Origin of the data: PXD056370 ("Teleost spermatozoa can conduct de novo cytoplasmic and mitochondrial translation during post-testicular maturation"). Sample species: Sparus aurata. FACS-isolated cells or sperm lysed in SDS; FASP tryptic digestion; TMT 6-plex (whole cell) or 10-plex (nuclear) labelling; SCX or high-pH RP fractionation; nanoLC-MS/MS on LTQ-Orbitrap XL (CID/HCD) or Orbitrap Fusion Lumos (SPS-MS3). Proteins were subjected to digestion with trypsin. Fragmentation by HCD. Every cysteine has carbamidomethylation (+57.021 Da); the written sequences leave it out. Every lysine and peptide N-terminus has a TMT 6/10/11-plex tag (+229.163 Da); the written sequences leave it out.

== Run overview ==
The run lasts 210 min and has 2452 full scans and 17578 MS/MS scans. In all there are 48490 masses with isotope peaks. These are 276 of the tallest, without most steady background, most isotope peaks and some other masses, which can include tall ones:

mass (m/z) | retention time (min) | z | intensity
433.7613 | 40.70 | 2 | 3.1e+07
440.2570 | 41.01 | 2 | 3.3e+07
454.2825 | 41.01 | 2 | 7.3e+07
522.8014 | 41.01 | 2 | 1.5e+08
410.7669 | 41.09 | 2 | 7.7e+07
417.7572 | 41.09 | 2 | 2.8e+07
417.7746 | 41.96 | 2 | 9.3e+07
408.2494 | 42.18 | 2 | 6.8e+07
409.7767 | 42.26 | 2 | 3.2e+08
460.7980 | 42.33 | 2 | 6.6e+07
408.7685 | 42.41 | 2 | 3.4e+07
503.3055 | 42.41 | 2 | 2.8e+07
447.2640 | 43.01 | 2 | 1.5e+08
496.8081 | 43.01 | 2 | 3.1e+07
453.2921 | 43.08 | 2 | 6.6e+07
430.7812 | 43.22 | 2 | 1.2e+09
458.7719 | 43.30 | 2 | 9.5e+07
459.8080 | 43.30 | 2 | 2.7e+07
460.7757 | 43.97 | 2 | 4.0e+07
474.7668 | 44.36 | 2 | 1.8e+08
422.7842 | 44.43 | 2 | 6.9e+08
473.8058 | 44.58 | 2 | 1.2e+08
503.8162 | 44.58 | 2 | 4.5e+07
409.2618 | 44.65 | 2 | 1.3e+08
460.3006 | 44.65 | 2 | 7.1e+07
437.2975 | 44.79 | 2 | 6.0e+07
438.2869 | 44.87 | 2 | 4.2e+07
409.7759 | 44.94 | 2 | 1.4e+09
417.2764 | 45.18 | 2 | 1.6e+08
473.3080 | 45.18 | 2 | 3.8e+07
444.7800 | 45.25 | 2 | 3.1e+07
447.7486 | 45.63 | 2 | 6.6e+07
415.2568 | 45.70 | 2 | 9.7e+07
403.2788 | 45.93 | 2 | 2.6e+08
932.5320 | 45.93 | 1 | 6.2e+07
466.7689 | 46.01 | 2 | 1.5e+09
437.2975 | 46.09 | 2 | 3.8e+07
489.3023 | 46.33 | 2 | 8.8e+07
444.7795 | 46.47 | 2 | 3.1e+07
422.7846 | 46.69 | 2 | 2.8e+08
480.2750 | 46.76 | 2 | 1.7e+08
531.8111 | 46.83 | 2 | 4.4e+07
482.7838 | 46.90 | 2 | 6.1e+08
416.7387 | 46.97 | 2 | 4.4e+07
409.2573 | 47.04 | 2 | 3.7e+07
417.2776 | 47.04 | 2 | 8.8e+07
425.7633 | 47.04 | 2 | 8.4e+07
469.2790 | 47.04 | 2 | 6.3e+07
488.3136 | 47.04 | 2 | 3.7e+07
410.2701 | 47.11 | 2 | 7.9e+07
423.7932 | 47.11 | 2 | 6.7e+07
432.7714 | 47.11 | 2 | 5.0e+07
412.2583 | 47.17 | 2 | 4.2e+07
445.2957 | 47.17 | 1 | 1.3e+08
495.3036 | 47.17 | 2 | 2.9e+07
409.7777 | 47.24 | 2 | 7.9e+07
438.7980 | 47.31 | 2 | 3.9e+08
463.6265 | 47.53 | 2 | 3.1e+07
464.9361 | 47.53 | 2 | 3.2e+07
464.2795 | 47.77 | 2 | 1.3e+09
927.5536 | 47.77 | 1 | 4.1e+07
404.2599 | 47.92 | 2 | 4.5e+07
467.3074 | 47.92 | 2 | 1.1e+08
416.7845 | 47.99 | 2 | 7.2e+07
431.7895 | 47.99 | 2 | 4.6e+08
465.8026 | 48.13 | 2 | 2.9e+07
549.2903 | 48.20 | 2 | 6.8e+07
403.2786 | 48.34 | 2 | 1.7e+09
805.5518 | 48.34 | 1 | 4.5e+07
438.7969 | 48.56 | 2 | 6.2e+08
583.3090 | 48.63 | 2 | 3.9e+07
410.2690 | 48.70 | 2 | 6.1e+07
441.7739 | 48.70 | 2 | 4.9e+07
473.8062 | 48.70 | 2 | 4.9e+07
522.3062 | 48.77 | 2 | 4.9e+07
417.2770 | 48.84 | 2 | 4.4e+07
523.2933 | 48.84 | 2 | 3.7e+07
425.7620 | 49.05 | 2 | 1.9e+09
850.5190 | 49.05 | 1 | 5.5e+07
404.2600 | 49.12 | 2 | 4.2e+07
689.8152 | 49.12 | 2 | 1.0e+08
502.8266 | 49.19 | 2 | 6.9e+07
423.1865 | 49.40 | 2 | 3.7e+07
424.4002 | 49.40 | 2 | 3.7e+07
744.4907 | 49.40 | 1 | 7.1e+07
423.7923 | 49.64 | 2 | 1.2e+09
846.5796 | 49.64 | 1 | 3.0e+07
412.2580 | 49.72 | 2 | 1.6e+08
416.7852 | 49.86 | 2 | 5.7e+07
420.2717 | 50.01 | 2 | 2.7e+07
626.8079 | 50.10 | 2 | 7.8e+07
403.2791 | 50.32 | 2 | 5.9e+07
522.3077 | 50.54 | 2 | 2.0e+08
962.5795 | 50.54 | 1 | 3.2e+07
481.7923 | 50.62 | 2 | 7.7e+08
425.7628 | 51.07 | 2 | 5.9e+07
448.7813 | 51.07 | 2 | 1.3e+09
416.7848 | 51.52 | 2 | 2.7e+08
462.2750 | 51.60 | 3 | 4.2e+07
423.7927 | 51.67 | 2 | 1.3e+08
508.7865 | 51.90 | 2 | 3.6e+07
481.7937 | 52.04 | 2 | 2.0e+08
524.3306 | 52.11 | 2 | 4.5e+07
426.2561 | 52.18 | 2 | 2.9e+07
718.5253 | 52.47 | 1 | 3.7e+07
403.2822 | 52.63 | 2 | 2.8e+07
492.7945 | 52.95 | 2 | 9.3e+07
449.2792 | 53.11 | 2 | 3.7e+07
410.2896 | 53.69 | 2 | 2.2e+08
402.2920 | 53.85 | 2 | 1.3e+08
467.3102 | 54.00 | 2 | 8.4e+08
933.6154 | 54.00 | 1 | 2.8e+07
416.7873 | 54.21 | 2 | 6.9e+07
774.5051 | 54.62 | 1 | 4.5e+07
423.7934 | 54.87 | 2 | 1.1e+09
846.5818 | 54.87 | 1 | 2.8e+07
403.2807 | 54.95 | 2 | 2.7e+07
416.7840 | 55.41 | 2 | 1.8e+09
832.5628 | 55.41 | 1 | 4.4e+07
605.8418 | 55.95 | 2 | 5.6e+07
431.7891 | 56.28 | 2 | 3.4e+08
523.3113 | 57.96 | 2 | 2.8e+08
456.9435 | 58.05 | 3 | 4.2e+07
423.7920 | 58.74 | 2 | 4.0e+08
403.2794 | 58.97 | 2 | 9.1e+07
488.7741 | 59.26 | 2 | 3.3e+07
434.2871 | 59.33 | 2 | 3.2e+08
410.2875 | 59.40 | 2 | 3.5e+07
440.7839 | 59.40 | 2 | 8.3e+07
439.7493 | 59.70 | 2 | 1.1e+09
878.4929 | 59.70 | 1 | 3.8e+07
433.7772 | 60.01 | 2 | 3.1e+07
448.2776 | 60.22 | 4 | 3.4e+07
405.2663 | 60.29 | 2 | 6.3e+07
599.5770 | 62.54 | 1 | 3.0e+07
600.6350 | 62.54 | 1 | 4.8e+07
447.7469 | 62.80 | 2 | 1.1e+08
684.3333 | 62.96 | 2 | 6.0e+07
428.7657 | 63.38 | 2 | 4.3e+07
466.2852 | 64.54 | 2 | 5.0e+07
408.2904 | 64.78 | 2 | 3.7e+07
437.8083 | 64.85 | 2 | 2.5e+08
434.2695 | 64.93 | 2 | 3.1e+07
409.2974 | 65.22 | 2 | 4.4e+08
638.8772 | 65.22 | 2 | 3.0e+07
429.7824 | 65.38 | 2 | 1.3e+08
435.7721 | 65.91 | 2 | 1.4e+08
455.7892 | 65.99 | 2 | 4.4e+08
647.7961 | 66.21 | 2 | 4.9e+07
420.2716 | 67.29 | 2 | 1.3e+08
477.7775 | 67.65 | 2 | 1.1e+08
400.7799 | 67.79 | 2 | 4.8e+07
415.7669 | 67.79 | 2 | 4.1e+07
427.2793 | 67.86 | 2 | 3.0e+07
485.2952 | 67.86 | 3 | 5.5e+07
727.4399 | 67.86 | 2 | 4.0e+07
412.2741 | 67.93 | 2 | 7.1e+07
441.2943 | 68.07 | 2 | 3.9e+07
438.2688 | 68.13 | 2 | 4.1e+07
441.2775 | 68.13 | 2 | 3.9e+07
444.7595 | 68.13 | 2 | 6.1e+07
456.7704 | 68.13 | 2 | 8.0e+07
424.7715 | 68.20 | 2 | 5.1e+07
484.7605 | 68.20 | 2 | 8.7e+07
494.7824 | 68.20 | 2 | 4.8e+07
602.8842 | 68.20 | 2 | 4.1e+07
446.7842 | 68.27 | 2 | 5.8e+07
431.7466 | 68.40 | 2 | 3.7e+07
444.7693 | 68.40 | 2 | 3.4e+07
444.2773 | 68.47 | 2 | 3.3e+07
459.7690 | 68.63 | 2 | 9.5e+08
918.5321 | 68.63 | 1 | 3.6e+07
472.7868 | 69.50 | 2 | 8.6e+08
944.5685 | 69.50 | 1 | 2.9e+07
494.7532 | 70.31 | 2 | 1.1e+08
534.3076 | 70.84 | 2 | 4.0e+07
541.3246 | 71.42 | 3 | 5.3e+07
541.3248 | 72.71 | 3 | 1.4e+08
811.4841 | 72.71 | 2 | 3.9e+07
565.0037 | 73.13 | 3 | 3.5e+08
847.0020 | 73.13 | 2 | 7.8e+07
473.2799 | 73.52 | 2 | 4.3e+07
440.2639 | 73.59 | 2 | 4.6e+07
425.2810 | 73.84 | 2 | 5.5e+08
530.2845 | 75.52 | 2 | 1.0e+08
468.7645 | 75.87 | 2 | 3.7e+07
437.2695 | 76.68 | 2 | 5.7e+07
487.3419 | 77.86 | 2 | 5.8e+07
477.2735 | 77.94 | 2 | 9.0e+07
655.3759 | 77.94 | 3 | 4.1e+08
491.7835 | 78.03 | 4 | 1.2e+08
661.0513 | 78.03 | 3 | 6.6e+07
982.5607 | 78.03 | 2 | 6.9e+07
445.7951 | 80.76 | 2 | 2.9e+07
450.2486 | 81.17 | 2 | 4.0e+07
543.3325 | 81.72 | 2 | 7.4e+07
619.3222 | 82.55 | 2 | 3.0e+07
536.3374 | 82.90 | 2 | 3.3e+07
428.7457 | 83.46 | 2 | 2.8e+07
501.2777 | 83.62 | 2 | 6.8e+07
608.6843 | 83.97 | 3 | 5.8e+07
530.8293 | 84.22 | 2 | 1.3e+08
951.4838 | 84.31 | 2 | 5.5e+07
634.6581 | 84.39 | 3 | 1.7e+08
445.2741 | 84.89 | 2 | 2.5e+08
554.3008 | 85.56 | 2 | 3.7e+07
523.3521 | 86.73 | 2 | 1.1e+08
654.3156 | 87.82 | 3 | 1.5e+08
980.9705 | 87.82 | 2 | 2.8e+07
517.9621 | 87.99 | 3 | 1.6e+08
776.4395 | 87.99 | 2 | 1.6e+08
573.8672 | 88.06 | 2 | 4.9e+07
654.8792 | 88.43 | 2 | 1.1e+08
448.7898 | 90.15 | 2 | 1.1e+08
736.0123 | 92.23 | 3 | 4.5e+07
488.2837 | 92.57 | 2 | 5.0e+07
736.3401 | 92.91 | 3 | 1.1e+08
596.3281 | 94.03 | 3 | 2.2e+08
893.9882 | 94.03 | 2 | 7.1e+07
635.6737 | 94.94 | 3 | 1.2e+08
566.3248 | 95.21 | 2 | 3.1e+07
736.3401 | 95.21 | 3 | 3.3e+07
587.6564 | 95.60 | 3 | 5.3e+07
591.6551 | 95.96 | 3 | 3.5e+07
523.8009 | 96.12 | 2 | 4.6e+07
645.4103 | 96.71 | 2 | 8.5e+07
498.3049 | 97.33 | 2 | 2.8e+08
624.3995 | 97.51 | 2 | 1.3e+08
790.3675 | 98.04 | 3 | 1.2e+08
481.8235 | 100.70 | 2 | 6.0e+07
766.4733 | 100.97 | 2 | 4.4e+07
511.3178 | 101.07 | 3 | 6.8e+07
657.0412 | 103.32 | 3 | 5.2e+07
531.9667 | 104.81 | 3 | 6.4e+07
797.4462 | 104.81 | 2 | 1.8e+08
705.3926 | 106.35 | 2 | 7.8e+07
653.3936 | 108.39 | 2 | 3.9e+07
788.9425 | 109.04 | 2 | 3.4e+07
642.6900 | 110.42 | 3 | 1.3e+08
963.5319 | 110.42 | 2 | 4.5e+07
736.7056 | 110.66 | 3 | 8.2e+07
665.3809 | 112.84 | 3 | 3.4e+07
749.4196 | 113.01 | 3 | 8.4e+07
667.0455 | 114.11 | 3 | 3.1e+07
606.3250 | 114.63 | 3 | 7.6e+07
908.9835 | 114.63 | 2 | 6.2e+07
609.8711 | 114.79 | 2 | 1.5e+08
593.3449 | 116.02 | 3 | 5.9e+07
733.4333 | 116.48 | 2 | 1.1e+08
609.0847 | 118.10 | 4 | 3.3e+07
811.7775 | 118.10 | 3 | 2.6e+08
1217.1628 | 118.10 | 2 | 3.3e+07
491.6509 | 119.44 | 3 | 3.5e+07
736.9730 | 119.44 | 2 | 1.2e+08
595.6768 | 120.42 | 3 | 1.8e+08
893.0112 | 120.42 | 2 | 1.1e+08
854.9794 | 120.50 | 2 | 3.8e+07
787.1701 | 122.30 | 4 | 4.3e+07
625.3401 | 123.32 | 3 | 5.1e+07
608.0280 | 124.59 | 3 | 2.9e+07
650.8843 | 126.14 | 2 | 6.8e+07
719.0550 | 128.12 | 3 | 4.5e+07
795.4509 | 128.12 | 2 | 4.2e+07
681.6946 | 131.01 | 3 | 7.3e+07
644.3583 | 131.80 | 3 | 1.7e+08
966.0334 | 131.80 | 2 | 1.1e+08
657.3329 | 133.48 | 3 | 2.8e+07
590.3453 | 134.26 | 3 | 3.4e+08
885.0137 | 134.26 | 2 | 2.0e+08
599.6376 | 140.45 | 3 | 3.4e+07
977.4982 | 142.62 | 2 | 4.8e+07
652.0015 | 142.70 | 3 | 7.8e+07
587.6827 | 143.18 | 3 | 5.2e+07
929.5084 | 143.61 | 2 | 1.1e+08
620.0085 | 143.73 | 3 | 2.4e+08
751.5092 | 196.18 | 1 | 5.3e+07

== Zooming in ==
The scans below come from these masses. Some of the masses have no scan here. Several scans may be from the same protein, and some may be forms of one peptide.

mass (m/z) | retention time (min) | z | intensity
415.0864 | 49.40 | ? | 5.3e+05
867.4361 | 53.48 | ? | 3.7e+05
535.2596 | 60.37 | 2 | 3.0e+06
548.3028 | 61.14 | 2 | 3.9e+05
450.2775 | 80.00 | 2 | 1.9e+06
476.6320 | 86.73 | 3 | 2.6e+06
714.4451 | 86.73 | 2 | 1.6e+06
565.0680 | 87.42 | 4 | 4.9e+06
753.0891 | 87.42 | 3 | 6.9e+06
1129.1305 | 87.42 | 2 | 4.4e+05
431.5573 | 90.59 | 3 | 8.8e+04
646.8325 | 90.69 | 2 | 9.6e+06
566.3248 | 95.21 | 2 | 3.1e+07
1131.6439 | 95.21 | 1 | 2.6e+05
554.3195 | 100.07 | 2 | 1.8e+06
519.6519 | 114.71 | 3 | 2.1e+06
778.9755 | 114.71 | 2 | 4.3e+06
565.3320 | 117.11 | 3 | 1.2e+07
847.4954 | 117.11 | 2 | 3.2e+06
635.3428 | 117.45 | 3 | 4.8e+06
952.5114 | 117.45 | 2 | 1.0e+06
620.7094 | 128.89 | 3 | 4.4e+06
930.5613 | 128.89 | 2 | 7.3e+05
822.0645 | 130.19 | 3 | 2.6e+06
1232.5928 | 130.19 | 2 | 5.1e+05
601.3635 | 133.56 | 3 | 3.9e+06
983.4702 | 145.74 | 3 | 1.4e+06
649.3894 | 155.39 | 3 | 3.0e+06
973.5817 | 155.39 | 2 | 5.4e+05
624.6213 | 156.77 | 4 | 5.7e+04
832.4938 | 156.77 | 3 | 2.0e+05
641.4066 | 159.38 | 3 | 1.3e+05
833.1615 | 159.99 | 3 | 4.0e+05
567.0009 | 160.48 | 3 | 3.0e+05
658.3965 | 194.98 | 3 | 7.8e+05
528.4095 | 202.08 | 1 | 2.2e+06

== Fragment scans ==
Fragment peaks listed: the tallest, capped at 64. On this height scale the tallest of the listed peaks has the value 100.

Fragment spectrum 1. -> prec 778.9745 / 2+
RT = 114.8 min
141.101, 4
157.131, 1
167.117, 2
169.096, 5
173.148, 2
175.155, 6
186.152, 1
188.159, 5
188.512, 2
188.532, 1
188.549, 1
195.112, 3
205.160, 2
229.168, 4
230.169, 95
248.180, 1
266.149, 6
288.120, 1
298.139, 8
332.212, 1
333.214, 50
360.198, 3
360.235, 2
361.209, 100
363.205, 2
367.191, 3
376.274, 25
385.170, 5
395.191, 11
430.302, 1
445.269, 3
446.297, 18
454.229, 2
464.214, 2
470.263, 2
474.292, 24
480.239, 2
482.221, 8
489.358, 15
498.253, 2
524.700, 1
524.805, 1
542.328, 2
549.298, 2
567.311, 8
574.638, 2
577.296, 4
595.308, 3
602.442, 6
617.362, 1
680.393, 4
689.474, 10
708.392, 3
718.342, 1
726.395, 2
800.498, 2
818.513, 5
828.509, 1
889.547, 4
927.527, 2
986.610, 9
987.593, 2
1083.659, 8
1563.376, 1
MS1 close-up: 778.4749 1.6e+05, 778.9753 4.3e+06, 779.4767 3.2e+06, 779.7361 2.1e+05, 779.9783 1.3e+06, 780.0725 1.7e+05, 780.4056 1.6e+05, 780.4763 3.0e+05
Call: MIPPAESLLK
Estimated probability: 0.99
Assigned peaks: {"y1": 376.274, "y2": 489.358, "y3": 602.442, "y4": 689.474, "y5": 818.513, "y6": 889.547, "y7": 986.610, "y8": 1083.659, "y8 2+": 542.328, "b1": 361.209, "b2": 474.292, "y5-H2O": 800.498, "a1": 333.214, "a2": 446.297, "int(PA-CO)": 141.101, "int(PP-CO)": 167.117, "int(PA)": 169.096, "int(PP)": 195.112, "int(PPA)": 266.149, "int(AES)": 288.120, "int(PAE)": 298.139, "int(PAES)": 385.170, "int(PPAE)": 395.191, "int(PPAES)": 482.221, "int(PAESL)": 498.253, "int(PPAESL)": 595.308, "tag ion": 230.169}

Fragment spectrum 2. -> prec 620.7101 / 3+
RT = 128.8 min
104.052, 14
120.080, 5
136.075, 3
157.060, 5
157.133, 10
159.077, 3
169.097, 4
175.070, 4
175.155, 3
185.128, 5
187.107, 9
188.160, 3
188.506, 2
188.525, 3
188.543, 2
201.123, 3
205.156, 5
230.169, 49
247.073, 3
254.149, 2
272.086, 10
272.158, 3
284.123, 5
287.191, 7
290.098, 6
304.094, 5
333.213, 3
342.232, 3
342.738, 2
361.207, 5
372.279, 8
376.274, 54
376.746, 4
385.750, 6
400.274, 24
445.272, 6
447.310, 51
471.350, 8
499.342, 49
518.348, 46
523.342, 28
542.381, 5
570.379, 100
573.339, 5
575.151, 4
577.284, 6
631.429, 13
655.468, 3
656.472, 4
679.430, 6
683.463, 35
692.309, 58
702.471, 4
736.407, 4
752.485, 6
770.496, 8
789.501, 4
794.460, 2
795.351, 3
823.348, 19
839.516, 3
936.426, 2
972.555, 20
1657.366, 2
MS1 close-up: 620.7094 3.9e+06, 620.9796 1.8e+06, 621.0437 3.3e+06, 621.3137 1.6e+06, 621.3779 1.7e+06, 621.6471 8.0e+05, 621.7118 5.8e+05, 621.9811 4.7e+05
Call: GLVAISSDVSALAAK
Estimated probability: 0.99
Assigned peaks: {"y1": 376.274, "y2": 447.310, "y3": 518.348, "y4": 631.429, "y5": 702.471, "y6": 789.501, "b1": 287.191, "b2": 400.274, "b3": 499.342, "b4": 570.379, "b5": 683.463, "b6": 770.496, "b8": 972.555, "b6-H2O": 752.485, "b7-H2O": 839.516, "a2": 372.279, "a3": 471.350, "a4": 542.381, "a5": 655.468, "int(SS-H2O)": 157.060, "int(AI-CO)": 157.133, "int(SA)": 159.077, "int(VS-H2O)": 169.097, "int(SS)": 175.070, "int(AI)": 185.128, "int(VS)": 187.107, "int(IS)": 201.123, "int(AIS-H2O)": 254.149, "int(SSD-H2O)": 272.086, "int(AIS)": 272.158, "int(SSD)": 290.098, "tag ion": 230.169}

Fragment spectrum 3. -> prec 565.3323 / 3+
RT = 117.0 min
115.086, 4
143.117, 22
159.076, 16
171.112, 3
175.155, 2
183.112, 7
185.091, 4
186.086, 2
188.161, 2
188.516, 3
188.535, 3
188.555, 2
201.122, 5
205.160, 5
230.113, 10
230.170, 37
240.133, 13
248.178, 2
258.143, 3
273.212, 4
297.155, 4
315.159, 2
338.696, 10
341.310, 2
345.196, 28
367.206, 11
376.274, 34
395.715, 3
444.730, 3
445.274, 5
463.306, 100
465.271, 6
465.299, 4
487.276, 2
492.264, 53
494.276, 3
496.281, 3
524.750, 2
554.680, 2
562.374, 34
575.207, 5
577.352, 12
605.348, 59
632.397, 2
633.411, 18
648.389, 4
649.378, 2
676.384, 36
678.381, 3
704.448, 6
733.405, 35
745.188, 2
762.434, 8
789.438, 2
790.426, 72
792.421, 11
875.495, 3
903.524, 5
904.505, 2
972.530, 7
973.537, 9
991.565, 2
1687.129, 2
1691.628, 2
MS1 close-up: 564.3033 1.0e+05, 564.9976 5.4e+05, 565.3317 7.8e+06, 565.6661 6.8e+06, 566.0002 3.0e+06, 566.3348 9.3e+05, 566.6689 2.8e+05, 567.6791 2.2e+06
Call: DFLAGGISAAVSK
Estimated probability: 0.99
Assigned peaks: {"y1": 376.274, "y2": 463.306, "y3": 562.374, "y4": 633.411, "y5": 704.448, "b1": 345.196, "b2": 492.264, "b3": 605.348, "b4": 676.384, "b5": 733.405, "b6": 790.426, "b8-H2O": 972.530, "a3": 577.352, "a4": 648.389, "a6": 762.434, "int(GI-CO)": 143.117, "int(SA)": 159.076, "int(GI)": 171.112, "int(IS-H2O)": 183.112, "int(AGG)": 186.086, "int(IS)": 201.122, "int(SAA)": 230.113, "int(GIS-H2O)": 240.133, "int(GIS)": 258.143, "tag ion": 230.170}

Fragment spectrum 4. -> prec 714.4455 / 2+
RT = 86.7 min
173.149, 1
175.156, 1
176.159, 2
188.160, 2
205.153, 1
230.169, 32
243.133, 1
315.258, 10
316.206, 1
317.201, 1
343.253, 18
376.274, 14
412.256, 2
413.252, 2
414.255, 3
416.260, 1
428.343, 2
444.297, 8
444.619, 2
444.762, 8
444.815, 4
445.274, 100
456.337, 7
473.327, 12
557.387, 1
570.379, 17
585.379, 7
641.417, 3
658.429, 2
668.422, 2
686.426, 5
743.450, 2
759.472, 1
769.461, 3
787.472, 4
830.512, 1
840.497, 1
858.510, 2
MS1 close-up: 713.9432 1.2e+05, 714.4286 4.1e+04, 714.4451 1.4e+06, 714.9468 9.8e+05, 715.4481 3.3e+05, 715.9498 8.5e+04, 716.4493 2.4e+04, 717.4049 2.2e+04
Call: LIETTAPPK
Estimated probability: 0.99
Assigned peaks: {"y1": 376.274, "y2": 473.327, "y3": 570.379, "y4": 641.417, "b1": 343.253, "b2": 456.337, "b3": 585.379, "b4": 686.426, "b5": 787.472, "b6": 858.510, "y6-H2O 2+": 413.252, "b4-H2O": 668.422, "b5-H2O": 769.461, "b6-H2O": 840.497, "a1": 315.258, "a2": 428.343, "a3": 557.387, "a4": 658.429, "a5": 759.472, "a6": 830.512, "tag ion": 230.169}

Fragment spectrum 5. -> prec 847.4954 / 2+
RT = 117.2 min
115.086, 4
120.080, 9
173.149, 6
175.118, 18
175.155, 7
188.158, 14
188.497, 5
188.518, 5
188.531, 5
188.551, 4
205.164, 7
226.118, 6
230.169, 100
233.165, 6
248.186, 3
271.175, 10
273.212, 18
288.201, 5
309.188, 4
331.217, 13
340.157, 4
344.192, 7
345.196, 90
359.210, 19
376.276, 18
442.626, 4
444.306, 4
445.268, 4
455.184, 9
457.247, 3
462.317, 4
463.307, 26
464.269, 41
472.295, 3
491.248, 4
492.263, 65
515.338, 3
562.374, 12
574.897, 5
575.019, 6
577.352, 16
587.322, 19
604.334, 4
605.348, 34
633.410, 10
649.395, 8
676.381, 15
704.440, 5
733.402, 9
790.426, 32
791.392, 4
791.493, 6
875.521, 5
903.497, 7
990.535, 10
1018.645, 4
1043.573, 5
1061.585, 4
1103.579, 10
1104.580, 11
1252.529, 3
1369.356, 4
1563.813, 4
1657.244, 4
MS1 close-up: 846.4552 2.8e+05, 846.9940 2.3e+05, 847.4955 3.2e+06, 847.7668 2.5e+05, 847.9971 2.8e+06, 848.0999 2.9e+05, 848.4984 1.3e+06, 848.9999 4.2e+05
Same neutral mass as scan 3, in a different charge state and at about the same time. The peaks in common include scan 3's b4, b5, b6, y1, y2, y3, y4 and y5.
Call: DFLAGGISAAVSK
Estimated probability: 0.99
Assigned peaks: {"y1": 376.276, "y2": 463.307, "y3": 562.374, "y4": 633.410, "y5": 704.440, "y6": 791.493, "b1": 345.196, "b2": 492.263, "b3": 605.348, "b4": 676.381, "b5": 733.402, "b6": 790.426, "b7": 903.497, "b8": 990.535, "b9": 1061.585, "y8-H2O 2+": 472.295, "b3-H2O": 587.322, "b9-H2O": 1043.573, "a2": 464.269, "a3": 577.352, "a7": 875.521, "imm(F)": 120.080, "tag ion": 230.169}

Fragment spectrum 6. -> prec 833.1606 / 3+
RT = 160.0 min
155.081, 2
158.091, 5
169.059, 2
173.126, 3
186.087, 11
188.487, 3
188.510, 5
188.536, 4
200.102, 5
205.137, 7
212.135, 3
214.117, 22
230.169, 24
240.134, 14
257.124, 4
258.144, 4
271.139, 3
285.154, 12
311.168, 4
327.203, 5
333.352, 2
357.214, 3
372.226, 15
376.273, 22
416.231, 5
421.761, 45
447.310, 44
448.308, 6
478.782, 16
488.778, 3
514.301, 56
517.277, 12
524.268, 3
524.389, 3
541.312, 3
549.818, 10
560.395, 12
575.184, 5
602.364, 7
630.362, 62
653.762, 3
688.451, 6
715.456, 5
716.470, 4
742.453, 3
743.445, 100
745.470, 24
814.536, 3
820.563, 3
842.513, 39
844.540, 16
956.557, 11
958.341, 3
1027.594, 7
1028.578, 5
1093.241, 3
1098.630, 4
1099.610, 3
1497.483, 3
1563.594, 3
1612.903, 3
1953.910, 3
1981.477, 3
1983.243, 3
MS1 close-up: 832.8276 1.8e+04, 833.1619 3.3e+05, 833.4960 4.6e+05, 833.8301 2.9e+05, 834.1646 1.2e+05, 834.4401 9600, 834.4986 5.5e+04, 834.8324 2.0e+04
Call: GETLLVNAAAGAVGTVVGQIAK
Estimated probability: 0.99
Assigned peaks: {"y1": 376.273, "y2": 447.310, "y3": 560.395, "y4": 688.451, "y5": 745.470, "y6": 844.540, "b2": 416.231, "b3": 517.277, "b4": 630.362, "b5": 743.445, "b6": 842.513, "b7": 956.557, "b8": 1027.594, "b9": 1098.630, "a4": 602.364, "a5": 715.456, "int(NA-CO)": 158.091, "int(NA)": 186.087, "int(AAG)": 200.102, "int(VN)": 214.117, "int(VGT-H2O)": 240.134, "int(NAA)": 257.124, "int(VGT)": 258.144, "int(AAAG)": 271.139, "int(VNA)": 285.154, "int(LVN)": 327.203, "int(VGTV)": 357.214, "tag ion": 230.169, "y2 isotope": 448.308, "a5 isotope": 716.470}

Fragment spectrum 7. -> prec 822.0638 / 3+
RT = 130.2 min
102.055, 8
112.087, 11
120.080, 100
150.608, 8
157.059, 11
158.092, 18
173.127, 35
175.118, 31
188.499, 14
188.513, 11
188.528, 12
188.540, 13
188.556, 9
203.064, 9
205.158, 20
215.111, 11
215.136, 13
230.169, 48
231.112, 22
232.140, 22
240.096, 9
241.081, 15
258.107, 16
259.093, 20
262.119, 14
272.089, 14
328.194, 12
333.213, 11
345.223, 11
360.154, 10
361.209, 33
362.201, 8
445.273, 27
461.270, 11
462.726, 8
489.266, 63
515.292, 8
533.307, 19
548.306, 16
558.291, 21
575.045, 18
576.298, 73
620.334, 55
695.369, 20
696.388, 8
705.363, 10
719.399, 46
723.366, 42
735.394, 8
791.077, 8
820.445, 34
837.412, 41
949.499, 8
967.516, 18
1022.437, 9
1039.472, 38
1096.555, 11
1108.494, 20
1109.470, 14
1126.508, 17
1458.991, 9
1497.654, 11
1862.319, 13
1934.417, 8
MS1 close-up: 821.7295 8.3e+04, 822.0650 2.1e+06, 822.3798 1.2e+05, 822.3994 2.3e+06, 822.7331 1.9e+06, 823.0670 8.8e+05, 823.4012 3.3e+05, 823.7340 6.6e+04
Call: MQSFNSDSLEEFTVSSTLGR
Estimated probability: 0.99
Assigned peaks: {"y1": 175.118, "y2": 232.140, "y3": 345.223, "y5": 533.307, "y6": 620.334, "y7": 719.399, "y8": 820.445, "y9": 967.516, "y10": 1096.555, "b1": 361.209, "b2": 489.266, "b3": 576.298, "b4": 723.366, "b5": 837.412, "b7": 1039.472, "b8": 1126.508, "b11": 1497.654, "y1-NH3": 158.092, "y2-NH3": 215.111, "y3-NH3": 328.194, "y5-H2O": 515.292, "y9-H2O": 949.499, "b3-H2O": 558.291, "b4-H2O": 705.363, "b7-NH3": 1022.437, "b8-H2O": 1108.494, "b8-NH3": 1109.470, "a1": 333.213, "a2": 461.270, "a3": 548.306, "a4": 695.369, "int(SD)": 203.064, "int(TL)": 215.136, "int(EE-H2O)": 241.081, "int(EE)": 259.093, "int(FN)": 262.119, "imm(E)": 102.055, "imm(R-NH3)": 112.087, "imm(F)": 120.080, "tag ion": 230.169}

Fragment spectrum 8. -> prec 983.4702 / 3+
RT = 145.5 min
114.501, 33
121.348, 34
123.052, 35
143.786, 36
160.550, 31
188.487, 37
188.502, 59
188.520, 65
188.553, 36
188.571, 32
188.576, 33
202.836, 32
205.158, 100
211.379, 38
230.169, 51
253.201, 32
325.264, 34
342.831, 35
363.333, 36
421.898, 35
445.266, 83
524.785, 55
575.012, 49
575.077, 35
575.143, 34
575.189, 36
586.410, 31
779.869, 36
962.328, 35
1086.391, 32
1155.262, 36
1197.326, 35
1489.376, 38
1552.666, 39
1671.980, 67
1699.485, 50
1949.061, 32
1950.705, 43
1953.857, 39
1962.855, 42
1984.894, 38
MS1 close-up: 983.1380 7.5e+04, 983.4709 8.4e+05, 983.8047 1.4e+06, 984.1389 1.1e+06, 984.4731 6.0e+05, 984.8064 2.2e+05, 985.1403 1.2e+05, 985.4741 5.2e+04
Call: not identified

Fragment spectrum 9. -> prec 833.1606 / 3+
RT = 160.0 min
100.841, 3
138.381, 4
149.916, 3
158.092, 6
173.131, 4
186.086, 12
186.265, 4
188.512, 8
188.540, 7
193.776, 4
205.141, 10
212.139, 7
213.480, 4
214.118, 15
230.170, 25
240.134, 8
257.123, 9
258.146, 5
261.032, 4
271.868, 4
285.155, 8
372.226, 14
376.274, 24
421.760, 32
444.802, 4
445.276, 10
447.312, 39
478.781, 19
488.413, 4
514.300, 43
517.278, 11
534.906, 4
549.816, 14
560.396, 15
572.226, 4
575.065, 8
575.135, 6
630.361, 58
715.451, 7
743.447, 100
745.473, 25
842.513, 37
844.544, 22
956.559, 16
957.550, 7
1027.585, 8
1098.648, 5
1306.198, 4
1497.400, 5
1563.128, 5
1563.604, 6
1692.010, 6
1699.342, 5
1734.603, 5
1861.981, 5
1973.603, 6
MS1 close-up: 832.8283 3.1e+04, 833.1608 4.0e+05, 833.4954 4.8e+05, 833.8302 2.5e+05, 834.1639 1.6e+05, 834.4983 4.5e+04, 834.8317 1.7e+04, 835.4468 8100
Same precursor as scan 6 and at about the same time. Shared peaks include that scan's b6, b7, b8, y1, y2, y3, y5 and y6.
Call: GETLLVNAAAGAVGTVVGQIAK
Estimated probability: 0.99
Assigned peaks: {"y1": 376.274, "y2": 447.312, "y3": 560.396, "y5": 745.473, "y6": 844.544, "b3": 517.278, "b4": 630.361, "b5": 743.447, "b6": 842.513, "b7": 956.559, "b8": 1027.585, "a5": 715.451, "int(NA-CO)": 158.092, "int(NA)": 186.086, "int(VN)": 214.118, "int(VGT-H2O)": 240.134, "int(NAA)": 257.123, "int(VGT)": 258.146, "int(VNA)": 285.155, "tag ion": 230.170, "b7 isotope": 957.550}

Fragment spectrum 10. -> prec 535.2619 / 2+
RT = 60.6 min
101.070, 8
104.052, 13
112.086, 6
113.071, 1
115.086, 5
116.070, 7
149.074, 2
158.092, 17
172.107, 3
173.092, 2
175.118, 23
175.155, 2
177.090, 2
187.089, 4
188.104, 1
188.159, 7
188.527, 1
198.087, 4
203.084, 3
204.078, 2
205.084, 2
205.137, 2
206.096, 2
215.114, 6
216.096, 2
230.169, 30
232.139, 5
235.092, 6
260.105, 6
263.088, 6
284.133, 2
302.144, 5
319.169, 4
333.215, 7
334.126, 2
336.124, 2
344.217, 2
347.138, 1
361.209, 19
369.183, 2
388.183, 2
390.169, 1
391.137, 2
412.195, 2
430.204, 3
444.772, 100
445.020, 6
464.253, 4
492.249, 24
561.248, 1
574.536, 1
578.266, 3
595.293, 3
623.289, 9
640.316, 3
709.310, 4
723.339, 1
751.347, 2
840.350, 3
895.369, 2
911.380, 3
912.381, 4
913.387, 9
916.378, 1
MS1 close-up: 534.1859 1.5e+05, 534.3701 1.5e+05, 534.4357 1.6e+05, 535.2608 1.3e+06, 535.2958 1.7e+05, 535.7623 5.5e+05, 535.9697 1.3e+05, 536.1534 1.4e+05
Call: MMMQSGR
Estimated probability: 0.90
Assigned peaks: {"y1": 175.118, "y2": 232.139, "y3": 319.169, "y5": 578.266, "y6": 709.310, "b1": 361.209, "b2": 492.249, "b3": 623.289, "b4": 751.347, "y1-NH3": 158.092, "y2-NH3": 215.114, "y3-NH3": 302.144, "y4-NH3": 430.204, "y5-NH3": 561.248, "a1": 333.215, "a2": 464.253, "a3": 595.293, "int(MQS)": 347.138, "imm(Q)": 101.070, "imm(M)": 104.052, "imm(R-NH3)": 112.086, "tag ion": 230.169}

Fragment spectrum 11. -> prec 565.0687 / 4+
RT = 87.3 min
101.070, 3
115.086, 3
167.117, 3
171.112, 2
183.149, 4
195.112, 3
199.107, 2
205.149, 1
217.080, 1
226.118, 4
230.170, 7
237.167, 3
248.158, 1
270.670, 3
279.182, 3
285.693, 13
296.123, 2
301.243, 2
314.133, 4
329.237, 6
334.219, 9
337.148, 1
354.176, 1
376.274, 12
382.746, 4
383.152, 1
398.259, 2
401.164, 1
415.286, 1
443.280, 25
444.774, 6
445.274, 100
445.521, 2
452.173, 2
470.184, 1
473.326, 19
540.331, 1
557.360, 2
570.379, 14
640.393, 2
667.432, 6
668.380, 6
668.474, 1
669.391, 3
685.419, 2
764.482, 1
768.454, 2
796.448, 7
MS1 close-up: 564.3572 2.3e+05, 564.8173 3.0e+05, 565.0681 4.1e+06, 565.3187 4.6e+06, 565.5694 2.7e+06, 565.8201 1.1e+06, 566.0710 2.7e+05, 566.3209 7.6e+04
Call: VNPQQPTDSSPIPPPPK
Estimated probability: 0.99
Assigned peaks: {"y1": 376.274, "y2": 473.326, "y2 2+": 237.167, "y3": 570.379, "y3 2+": 285.693, "y4": 667.432, "y4 2+": 334.219, "y5": 764.482, "y5 2+": 382.746, "b1": 329.237, "b2": 443.280, "b3": 540.331, "b5": 796.448, "a1": 301.243, "a2": 415.286, "a5": 768.454, "int(PP-CO)": 167.117, "int(PT-CO)": 171.112, "int(PP)": 195.112, "int(PT)": 199.107, "int(TD)": 217.080, "int(PQ)": 226.118, "int(PTD-H2O)": 296.123, "int(PTD)": 314.133, "int(PQQ)": 354.176, "int(PTDS)": 401.164, "imm(Q)": 101.070, "tag ion": 230.170}

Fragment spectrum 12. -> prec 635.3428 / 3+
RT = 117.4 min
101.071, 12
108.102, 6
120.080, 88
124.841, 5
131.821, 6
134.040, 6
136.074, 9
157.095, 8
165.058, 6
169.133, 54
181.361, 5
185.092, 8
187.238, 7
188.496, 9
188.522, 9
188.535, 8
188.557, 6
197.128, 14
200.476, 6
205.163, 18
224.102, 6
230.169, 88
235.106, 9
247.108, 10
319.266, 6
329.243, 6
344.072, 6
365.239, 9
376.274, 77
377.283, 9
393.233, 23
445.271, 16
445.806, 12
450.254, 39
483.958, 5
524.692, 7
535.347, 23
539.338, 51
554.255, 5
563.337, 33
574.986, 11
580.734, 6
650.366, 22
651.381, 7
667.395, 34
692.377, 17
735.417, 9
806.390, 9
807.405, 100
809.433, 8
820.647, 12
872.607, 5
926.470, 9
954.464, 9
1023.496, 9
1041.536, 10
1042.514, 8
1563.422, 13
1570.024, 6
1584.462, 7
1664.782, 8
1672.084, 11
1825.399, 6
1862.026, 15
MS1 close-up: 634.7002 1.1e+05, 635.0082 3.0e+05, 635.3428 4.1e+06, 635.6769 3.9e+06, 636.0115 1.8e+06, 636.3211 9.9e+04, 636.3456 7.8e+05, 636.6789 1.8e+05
Call: YGIEDFSPVQYK
Estimated probability: 0.99
Assigned peaks: {"y1": 376.274, "y2": 539.338, "y3": 667.395, "b1": 393.233, "b2": 450.254, "b3": 563.337, "b4": 692.377, "b5": 807.405, "b6": 954.464, "y3-NH3": 650.366, "b7-H2O": 1023.496, "a1": 365.239, "a3": 535.347, "a6": 926.470, "int(SP-CO)": 157.095, "int(PV-CO)": 169.133, "int(SP)": 185.092, "int(PV)": 197.128, "int(FS)": 235.106, "imm(Q)": 101.071, "imm(F)": 120.080, "imm(Y)": 136.074, "tag ion": 230.169, "y1 isotope": 377.283, "y3-NH3 isotope": 651.381}

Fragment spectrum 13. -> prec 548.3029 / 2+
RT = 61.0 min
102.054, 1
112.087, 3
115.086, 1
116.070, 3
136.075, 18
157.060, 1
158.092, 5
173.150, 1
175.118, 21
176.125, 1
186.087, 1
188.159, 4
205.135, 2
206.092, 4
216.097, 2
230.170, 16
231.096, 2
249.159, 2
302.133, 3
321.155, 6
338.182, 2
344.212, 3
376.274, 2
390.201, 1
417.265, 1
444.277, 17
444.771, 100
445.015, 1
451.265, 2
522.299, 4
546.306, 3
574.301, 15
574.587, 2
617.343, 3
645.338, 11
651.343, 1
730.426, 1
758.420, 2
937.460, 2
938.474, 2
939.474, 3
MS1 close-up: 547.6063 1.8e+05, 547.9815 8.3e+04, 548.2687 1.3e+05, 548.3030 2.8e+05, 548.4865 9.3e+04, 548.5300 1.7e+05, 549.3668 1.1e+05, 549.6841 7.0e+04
Call: NTEALYR
Estimated probability: 0.95
Assigned peaks: {"y1": 175.118, "y2": 338.182, "y3": 451.265, "y4": 522.299, "y5": 651.343, "b1": 344.212, "b3": 574.301, "b4": 645.338, "b5": 758.420, "y1-NH3": 158.092, "y2-NH3": 321.155, "a2": 417.265, "a3": 546.306, "a4": 617.343, "a5": 730.426, "int(TEA)": 302.133, "imm(E)": 102.054, "imm(R-NH3)": 112.087, "imm(Y)": 136.075, "tag ion": 230.170, "y1 isotope": 176.125}

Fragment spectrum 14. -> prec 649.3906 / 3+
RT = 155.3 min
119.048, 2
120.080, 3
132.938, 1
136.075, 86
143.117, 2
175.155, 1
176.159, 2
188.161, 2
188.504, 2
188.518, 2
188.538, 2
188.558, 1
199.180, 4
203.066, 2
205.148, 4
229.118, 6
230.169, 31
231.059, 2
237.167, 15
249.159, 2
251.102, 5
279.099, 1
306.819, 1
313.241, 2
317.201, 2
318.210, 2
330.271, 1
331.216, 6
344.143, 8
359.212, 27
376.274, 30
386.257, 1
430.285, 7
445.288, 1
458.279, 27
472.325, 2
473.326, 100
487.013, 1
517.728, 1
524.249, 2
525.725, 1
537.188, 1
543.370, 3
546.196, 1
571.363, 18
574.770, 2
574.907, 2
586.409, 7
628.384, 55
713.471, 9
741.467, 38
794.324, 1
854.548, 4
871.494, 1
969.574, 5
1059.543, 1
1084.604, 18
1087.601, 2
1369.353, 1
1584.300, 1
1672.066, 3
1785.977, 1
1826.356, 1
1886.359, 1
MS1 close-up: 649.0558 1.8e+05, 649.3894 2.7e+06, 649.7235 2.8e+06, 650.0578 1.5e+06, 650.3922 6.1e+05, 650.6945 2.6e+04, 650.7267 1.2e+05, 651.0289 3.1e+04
Call: EVLGLLDDYLIPK
Estimated probability: 0.99
Assigned peaks: {"y1": 376.274, "y2": 473.326, "y2 2+": 237.167, "y3": 586.409, "b1": 359.212, "b2": 458.279, "b3": 571.363, "b4": 628.384, "b5": 741.467, "b6": 854.548, "b7": 969.574, "b8": 1084.604, "a1": 331.216, "a2": 430.285, "a3": 543.370, "a5": 713.471, "int(DD-CO)": 203.066, "int(LD)": 229.118, "int(DD)": 231.059, "int(DY-CO)": 251.102, "int(DY)": 279.099, "int(LDD)": 344.143, "imm(Y)": 136.075, "tag ion": 230.169}

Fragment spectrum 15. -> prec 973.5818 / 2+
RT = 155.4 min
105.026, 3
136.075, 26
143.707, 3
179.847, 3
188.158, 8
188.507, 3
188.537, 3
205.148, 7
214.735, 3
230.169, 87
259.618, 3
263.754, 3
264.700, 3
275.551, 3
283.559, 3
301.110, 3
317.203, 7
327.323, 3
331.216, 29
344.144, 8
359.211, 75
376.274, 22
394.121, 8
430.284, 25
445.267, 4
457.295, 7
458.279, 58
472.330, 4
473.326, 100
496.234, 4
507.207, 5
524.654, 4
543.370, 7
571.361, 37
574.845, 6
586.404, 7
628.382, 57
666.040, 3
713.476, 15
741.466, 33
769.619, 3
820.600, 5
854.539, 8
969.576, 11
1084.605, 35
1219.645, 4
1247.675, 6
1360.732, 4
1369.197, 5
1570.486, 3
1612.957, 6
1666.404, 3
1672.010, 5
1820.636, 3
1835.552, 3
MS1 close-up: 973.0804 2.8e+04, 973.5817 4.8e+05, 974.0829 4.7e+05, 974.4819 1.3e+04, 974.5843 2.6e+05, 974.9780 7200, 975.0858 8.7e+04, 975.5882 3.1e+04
The same neutral mass as scan 14, at another charge and at about the same time. The peaks in common include scan 14's b4, b5, b6, b7, b8, y1, y2 and y3.
Call: EVLGLLDDYLIPK
Estimated probability: 0.99
Assigned peaks: {"y1": 376.274, "y2": 473.326, "y3": 586.404, "b1": 359.211, "b2": 458.279, "b3": 571.361, "b4": 628.382, "b5": 741.466, "b6": 854.539, "b7": 969.576, "b8": 1084.605, "b9": 1247.675, "a1": 331.216, "a2": 430.284, "a3": 543.370, "a5": 713.476, "int(LDD)": 344.144, "int(DDY)": 394.121, "int(LDDY)": 507.207, "imm(Y)": 136.075, "tag ion": 230.169}

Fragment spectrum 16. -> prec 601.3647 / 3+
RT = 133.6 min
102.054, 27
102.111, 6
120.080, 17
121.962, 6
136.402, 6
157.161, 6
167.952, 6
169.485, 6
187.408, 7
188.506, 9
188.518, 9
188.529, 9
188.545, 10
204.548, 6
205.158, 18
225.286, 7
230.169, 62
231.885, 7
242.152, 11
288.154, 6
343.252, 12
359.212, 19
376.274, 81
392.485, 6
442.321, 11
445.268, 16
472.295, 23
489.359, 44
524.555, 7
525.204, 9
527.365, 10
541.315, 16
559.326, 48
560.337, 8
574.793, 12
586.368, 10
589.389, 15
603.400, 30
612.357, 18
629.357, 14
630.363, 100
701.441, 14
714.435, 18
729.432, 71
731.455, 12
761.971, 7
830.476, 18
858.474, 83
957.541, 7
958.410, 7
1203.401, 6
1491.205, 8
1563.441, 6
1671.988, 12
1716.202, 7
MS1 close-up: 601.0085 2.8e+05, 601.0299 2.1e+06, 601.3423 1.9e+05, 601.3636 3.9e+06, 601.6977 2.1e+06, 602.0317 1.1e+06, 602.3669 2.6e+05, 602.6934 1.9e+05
Call: ELSAVEVLQNLK at M+1
Estimated probability: 0.99
Assigned peaks: {"y1": 376.274, "y2": 489.359, "y3": 603.400, "y4": 731.455, "y8 2+": 586.368, "b1": 359.212, "b2": 472.295, "b3": 559.326, "b4": 630.363, "b5": 729.432, "b6": 858.474, "b7": 957.541, "y4-NH3": 714.435, "b3-H2O": 541.315, "b4-H2O": 612.357, "a5": 701.441, "a6": 830.476, "int(LQ)": 242.152, "imm(E)": 102.054, "tag ion": 230.169, "b3 isotope": 560.337}

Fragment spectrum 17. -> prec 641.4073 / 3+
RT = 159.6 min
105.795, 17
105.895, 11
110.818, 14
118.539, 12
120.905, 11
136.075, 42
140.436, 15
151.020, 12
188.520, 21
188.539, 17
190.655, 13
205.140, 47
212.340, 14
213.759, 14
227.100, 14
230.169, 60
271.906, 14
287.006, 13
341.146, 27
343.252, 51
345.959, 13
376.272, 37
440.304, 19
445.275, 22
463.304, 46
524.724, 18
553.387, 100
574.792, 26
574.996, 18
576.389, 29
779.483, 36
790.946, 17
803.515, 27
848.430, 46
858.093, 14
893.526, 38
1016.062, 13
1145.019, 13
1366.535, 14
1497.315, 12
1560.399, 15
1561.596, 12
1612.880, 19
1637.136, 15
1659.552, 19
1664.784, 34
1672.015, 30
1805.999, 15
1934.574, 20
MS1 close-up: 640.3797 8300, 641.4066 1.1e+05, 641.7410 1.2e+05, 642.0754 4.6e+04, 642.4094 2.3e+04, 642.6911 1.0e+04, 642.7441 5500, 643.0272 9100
Call: LPLPENLLGGLLSK
Estimated probability: 0.99
Assigned peaks: {"y1": 376.272, "y2": 463.304, "y3": 576.389, "y6": 803.515, "b1": 343.252, "b2": 440.304, "b3": 553.387, "b5": 779.483, "b6": 893.526, "int(PEN)": 341.146, "tag ion": 230.169}

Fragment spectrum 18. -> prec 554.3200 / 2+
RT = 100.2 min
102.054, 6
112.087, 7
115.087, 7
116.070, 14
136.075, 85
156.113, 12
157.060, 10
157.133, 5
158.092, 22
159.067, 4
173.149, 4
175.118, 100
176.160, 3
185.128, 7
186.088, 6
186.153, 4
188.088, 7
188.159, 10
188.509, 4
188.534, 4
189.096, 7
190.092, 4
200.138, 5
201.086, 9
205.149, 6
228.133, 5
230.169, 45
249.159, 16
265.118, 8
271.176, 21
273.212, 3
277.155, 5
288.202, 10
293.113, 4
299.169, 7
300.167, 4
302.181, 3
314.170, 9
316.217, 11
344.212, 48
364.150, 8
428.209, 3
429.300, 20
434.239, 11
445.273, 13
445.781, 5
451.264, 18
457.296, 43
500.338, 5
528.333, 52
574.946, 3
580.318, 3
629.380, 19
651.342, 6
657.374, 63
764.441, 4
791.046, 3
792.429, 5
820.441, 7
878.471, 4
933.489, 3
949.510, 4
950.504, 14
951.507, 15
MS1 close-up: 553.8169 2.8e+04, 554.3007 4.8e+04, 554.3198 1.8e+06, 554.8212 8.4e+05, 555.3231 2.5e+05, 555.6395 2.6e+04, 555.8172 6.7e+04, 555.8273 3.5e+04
Call: NLAEYLR
Estimated probability: 0.90
Assigned peaks: {"y1": 175.118, "y2": 288.202, "y3": 451.264, "y5": 651.342, "b1": 344.212, "b2": 457.296, "b3": 528.333, "b4": 657.374, "b5": 820.441, "y1-NH3": 158.092, "y2-NH3": 271.176, "y3-NH3": 434.239, "a1": 316.217, "a2": 429.300, "a3": 500.338, "a4": 629.380, "int(LA-CO)": 157.133, "int(LA)": 185.128, "int(AE)": 201.086, "int(YL-CO)": 249.159, "int(EY-CO)": 265.118, "int(YL)": 277.155, "int(EY)": 293.113, "int(LAE)": 314.170, "int(AEY)": 364.150, "imm(E)": 102.054, "imm(R-NH3)": 112.087, "imm(Y)": 136.075, "tag ion": 230.169}

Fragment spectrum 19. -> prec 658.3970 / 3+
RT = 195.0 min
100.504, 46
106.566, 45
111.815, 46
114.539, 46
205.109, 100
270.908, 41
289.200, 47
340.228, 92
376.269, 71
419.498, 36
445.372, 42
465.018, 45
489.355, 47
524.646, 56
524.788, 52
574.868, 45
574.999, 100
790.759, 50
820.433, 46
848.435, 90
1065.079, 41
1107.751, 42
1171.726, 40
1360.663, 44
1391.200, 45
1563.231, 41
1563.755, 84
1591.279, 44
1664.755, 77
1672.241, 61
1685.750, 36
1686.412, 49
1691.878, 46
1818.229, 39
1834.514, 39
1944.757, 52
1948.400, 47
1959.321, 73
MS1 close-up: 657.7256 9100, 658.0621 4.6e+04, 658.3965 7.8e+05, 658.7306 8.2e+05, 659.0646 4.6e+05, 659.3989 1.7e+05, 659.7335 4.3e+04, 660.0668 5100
Call: no confident match

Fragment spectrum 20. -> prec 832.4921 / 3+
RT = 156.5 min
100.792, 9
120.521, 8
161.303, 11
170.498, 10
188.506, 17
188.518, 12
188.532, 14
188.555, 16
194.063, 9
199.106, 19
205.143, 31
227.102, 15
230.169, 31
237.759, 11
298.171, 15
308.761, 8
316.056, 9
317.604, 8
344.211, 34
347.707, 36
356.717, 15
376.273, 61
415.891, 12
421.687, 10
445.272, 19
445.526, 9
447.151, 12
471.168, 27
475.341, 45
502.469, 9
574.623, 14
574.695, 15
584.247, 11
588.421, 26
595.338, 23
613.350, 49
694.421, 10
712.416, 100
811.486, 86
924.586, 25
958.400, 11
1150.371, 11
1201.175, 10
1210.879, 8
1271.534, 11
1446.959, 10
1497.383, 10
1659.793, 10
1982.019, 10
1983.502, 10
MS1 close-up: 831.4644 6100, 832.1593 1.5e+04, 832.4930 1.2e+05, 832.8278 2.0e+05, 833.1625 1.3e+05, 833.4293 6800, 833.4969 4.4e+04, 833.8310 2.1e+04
Call: NPATVVLLLSSPEEDILVK
Estimated probability: 0.90
Assigned peaks: {"y1": 376.273, "y2": 475.341, "y3": 588.421, "b1": 344.211, "b4": 613.350, "b5": 712.416, "b6": 811.486, "b4-H2O": 595.338, "int(PE-CO)": 199.106, "int(PE)": 227.102, "int(PEED)": 471.168, "int(PEEDI)": 584.247, "tag ion": 230.169}

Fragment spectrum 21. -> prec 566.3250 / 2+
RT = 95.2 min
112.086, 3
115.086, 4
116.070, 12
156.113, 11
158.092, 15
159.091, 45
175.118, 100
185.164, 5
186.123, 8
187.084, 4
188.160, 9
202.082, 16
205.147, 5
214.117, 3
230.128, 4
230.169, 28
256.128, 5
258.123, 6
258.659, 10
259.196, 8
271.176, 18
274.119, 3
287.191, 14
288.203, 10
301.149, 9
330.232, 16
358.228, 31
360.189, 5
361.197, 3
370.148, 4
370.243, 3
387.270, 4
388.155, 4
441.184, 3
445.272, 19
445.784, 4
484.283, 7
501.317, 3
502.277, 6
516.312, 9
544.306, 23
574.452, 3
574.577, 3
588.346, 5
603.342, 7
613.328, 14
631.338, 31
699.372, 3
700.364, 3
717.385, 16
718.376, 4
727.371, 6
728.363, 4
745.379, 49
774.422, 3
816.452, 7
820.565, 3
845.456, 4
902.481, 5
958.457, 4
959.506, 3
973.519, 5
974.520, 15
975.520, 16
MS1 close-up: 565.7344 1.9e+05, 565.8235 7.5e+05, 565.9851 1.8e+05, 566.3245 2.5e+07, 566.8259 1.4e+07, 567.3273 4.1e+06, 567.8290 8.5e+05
Call: GAWSNVLR
Estimated probability: 0.95
Assigned peaks: {"y1": 175.118, "y2": 288.203, "y3": 387.270, "y4": 501.317, "y5": 588.346, "y6": 774.422, "y7": 845.456, "b1": 287.191, "b2": 358.228, "b3": 544.306, "b4": 631.338, "b5": 745.379, "y1-NH3": 158.092, "y2-NH3": 271.176, "y3-NH3": 370.243, "y4-NH3": 484.283, "b4-H2O": 613.328, "b5-H2O": 727.371, "a1": 259.196, "a2": 330.232, "a3": 516.312, "a4": 603.342, "a5": 717.385, "int(NV-CO)": 186.123, "int(SN)": 202.082, "int(NV)": 214.117, "int(AW-CO)": 230.128, "int(AW)": 258.123, "int(WS)": 274.119, "int(SNV)": 301.149, "int(WSN-H2O)": 370.148, "int(WSN)": 388.155, "imm(R-NH3)": 112.086, "imm(W)": 159.091, "tag ion": 230.169, "b5-H2O isotope": 728.363}

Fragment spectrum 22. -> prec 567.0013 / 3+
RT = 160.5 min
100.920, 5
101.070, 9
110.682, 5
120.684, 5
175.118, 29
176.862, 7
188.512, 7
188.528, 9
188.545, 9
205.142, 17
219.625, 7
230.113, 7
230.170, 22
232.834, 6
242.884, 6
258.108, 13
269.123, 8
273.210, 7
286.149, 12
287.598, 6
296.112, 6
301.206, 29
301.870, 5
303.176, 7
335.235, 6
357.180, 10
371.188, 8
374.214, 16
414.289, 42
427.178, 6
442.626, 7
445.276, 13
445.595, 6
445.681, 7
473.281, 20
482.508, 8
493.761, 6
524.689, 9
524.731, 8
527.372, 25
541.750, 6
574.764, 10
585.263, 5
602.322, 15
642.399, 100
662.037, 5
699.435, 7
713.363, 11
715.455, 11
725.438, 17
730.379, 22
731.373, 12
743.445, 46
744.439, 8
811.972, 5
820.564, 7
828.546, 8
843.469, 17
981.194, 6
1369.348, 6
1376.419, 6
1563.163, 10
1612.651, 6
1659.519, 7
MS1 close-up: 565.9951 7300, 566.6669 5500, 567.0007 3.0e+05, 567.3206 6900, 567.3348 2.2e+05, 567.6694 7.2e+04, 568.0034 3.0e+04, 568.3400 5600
Call: ALLDTIIQEVAQR
Estimated probability: 0.99
Assigned peaks: {"y1": 175.118, "y2": 303.176, "y3": 374.214, "y4": 473.281, "y5": 602.322, "y6": 730.379, "y7": 843.469, "b1": 301.206, "b2": 414.289, "b3": 527.372, "b4": 642.399, "b5": 743.445, "y2-NH3": 286.149, "b5-H2O": 725.438, "a1": 273.210, "a5": 715.455, "int(QE-CO)": 230.113, "int(QE)": 258.108, "int(QEV)": 357.180, "int(IQE)": 371.188, "imm(Q)": 101.070, "tag ion": 230.170, "y6 isotope": 731.373, "b5 isotope": 744.439}

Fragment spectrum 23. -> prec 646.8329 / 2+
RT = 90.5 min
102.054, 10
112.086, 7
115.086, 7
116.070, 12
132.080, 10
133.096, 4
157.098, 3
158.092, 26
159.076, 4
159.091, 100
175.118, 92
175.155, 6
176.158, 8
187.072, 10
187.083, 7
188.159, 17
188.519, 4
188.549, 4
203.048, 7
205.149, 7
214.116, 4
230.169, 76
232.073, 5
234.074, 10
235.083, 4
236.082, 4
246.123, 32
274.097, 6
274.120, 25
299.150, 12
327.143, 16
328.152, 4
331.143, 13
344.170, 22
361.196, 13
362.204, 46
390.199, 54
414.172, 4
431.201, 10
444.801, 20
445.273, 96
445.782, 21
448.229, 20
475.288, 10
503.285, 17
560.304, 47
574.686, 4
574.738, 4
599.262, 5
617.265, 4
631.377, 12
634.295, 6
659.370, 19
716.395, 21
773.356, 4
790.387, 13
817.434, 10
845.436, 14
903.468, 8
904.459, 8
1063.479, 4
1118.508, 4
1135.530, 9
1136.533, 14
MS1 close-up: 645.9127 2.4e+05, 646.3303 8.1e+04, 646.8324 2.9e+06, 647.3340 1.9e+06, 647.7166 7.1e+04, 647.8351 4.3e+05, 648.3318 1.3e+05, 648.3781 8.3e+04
Call: CLGVGESWR
Estimated probability: 0.99
Assigned peaks: {"y1": 175.118, "y2": 361.196, "y3": 448.229, "y5": 634.295, "y7": 790.387, "y8": 903.468, "b1": 390.199, "b2": 503.285, "b3": 560.304, "b4": 659.370, "b5": 716.395, "b6": 845.436, "y1-NH3": 158.092, "y2-NH3": 344.170, "y3-NH3": 431.201, "y5-NH3": 617.265, "y7-NH3": 773.356, "a1": 362.204, "a2": 475.288, "a4": 631.377, "a6": 817.434, "int(GV)": 157.098, "int(GE-CO)": 159.076, "int(GE)": 187.072, "int(GVG)": 214.116, "int(SW-CO)": 246.123, "int(SW)": 274.120, "imm(E)": 102.054, "imm(R-NH3)": 112.086, "imm(W)": 159.091, "tag ion": 230.169, "y8 isotope": 904.459}

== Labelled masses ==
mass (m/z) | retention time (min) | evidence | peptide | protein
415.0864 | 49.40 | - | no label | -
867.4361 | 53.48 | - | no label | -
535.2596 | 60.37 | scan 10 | MMMQSGR | si:dkey-251i10.1
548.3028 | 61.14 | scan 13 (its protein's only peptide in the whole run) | NTEALYR | ccdc39 (rests on one peptide)
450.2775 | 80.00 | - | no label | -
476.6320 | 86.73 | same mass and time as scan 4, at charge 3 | LIETTAPPK | Speriolin-like protein (A0A671UZT0)
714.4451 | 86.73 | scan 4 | LIETTAPPK | Speriolin-like protein (A0A671UZT0)
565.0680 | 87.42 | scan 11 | VNPQQPTDSSPIPPPPK | DNALI1
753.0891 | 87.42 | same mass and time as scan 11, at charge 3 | VNPQQPTDSSPIPPPPK | DNALI1
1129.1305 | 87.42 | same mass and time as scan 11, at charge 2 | VNPQQPTDSSPIPPPPK | DNALI1
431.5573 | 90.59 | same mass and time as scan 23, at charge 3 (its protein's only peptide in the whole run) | CLGVGESWR | UCHL1 (rests on one peptide)
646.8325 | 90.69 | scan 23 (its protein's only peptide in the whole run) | CLGVGESWR | UCHL1 (rests on one peptide)
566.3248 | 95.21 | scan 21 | GAWSNVLR | si:dkey-251i10.1
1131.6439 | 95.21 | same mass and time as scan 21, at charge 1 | GAWSNVLR | si:dkey-251i10.1
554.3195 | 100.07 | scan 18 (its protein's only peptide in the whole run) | NLAEYLR | PSMB2 (rests on one peptide)
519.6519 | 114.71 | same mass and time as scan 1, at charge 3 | MIPPAESLLK | DNALI1
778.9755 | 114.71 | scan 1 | MIPPAESLLK | DNALI1
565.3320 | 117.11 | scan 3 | DFLAGGISAAVSK | si:dkey-251i10.1
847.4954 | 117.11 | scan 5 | DFLAGGISAAVSK | si:dkey-251i10.1
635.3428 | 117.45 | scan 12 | YGIEDFSPVQYK | EFHC2
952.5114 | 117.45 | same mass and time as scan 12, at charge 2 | YGIEDFSPVQYK | EFHC2
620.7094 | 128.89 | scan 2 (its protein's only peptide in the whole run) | GLVAISSDVSALAAK | DLAT (rests on one peptide)
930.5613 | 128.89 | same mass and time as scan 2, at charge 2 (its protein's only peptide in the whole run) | GLVAISSDVSALAAK | DLAT (rests on one peptide)
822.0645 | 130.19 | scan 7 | MQSFNSDSLEEFTVSSTLGR | Speriolin-like protein (A0A671UZT0)
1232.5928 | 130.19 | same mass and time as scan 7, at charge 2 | MQSFNSDSLEEFTVSSTLGR | Speriolin-like protein (A0A671UZT0)
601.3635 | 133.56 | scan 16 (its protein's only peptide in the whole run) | ELSAVEVLQNLK at M+1 | Acidic leucine-rich nuclear phosphoprotein 32 family member (A0A671V0R0) (rests on one peptide)
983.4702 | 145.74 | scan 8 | no label | -
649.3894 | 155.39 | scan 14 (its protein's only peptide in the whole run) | EVLGLLDDYLIPK | Tyrosine 3-monooxygenase/tryptophan 5-monooxygenase activation protein, beta polypeptide like (A0A671V5M6) (rests on one peptide)
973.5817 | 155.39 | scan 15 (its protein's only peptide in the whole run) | EVLGLLDDYLIPK | Tyrosine 3-monooxygenase/tryptophan 5-monooxygenase activation protein, beta polypeptide like (A0A671V5M6) (rests on one peptide)
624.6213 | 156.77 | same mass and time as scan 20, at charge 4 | NPATVVLLLSSPEEDILVK | ARMC3
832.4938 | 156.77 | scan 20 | NPATVVLLLSSPEEDILVK | ARMC3
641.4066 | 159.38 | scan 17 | LPLPENLLGGLLSK | EFHC2
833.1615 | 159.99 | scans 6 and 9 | GETLLVNAAAGAVGTVVGQIAK | PTGR1
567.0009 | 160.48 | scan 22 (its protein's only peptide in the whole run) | ALLDTIIQEVAQR | RSPH3 (rests on one peptide)
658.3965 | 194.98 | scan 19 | no label | -
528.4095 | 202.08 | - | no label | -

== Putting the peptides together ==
- Scans 1 and 11: 2 peptides of Axonemal dynein light intermediate polypeptide 1 (DNALI1, A0A671WG23). These scans cover residues 1-10 and 33-49 of its 290 residues.
- Scans 3, 5, 10 and 21: 3 peptides of ADP/ATP translocase (si:dkey-251i10.1, A0A671YVT8). These scans cover residues 11-23, 238-244 and 273-280 of its 306 residues.
- Scans 4 and 7: 2 peptides of Speriolin-like protein (LOC115567659, A0A671UZT0). These scans cover residues 41-60 and 239-247 of its 273 residues.
- Scans 12 and 17: 2 peptides of EF-hand domain-containing family member C2 (EFHC2, A0A671TRE6). These scans cover residues 365-376 and 664-677 of its 752 residues.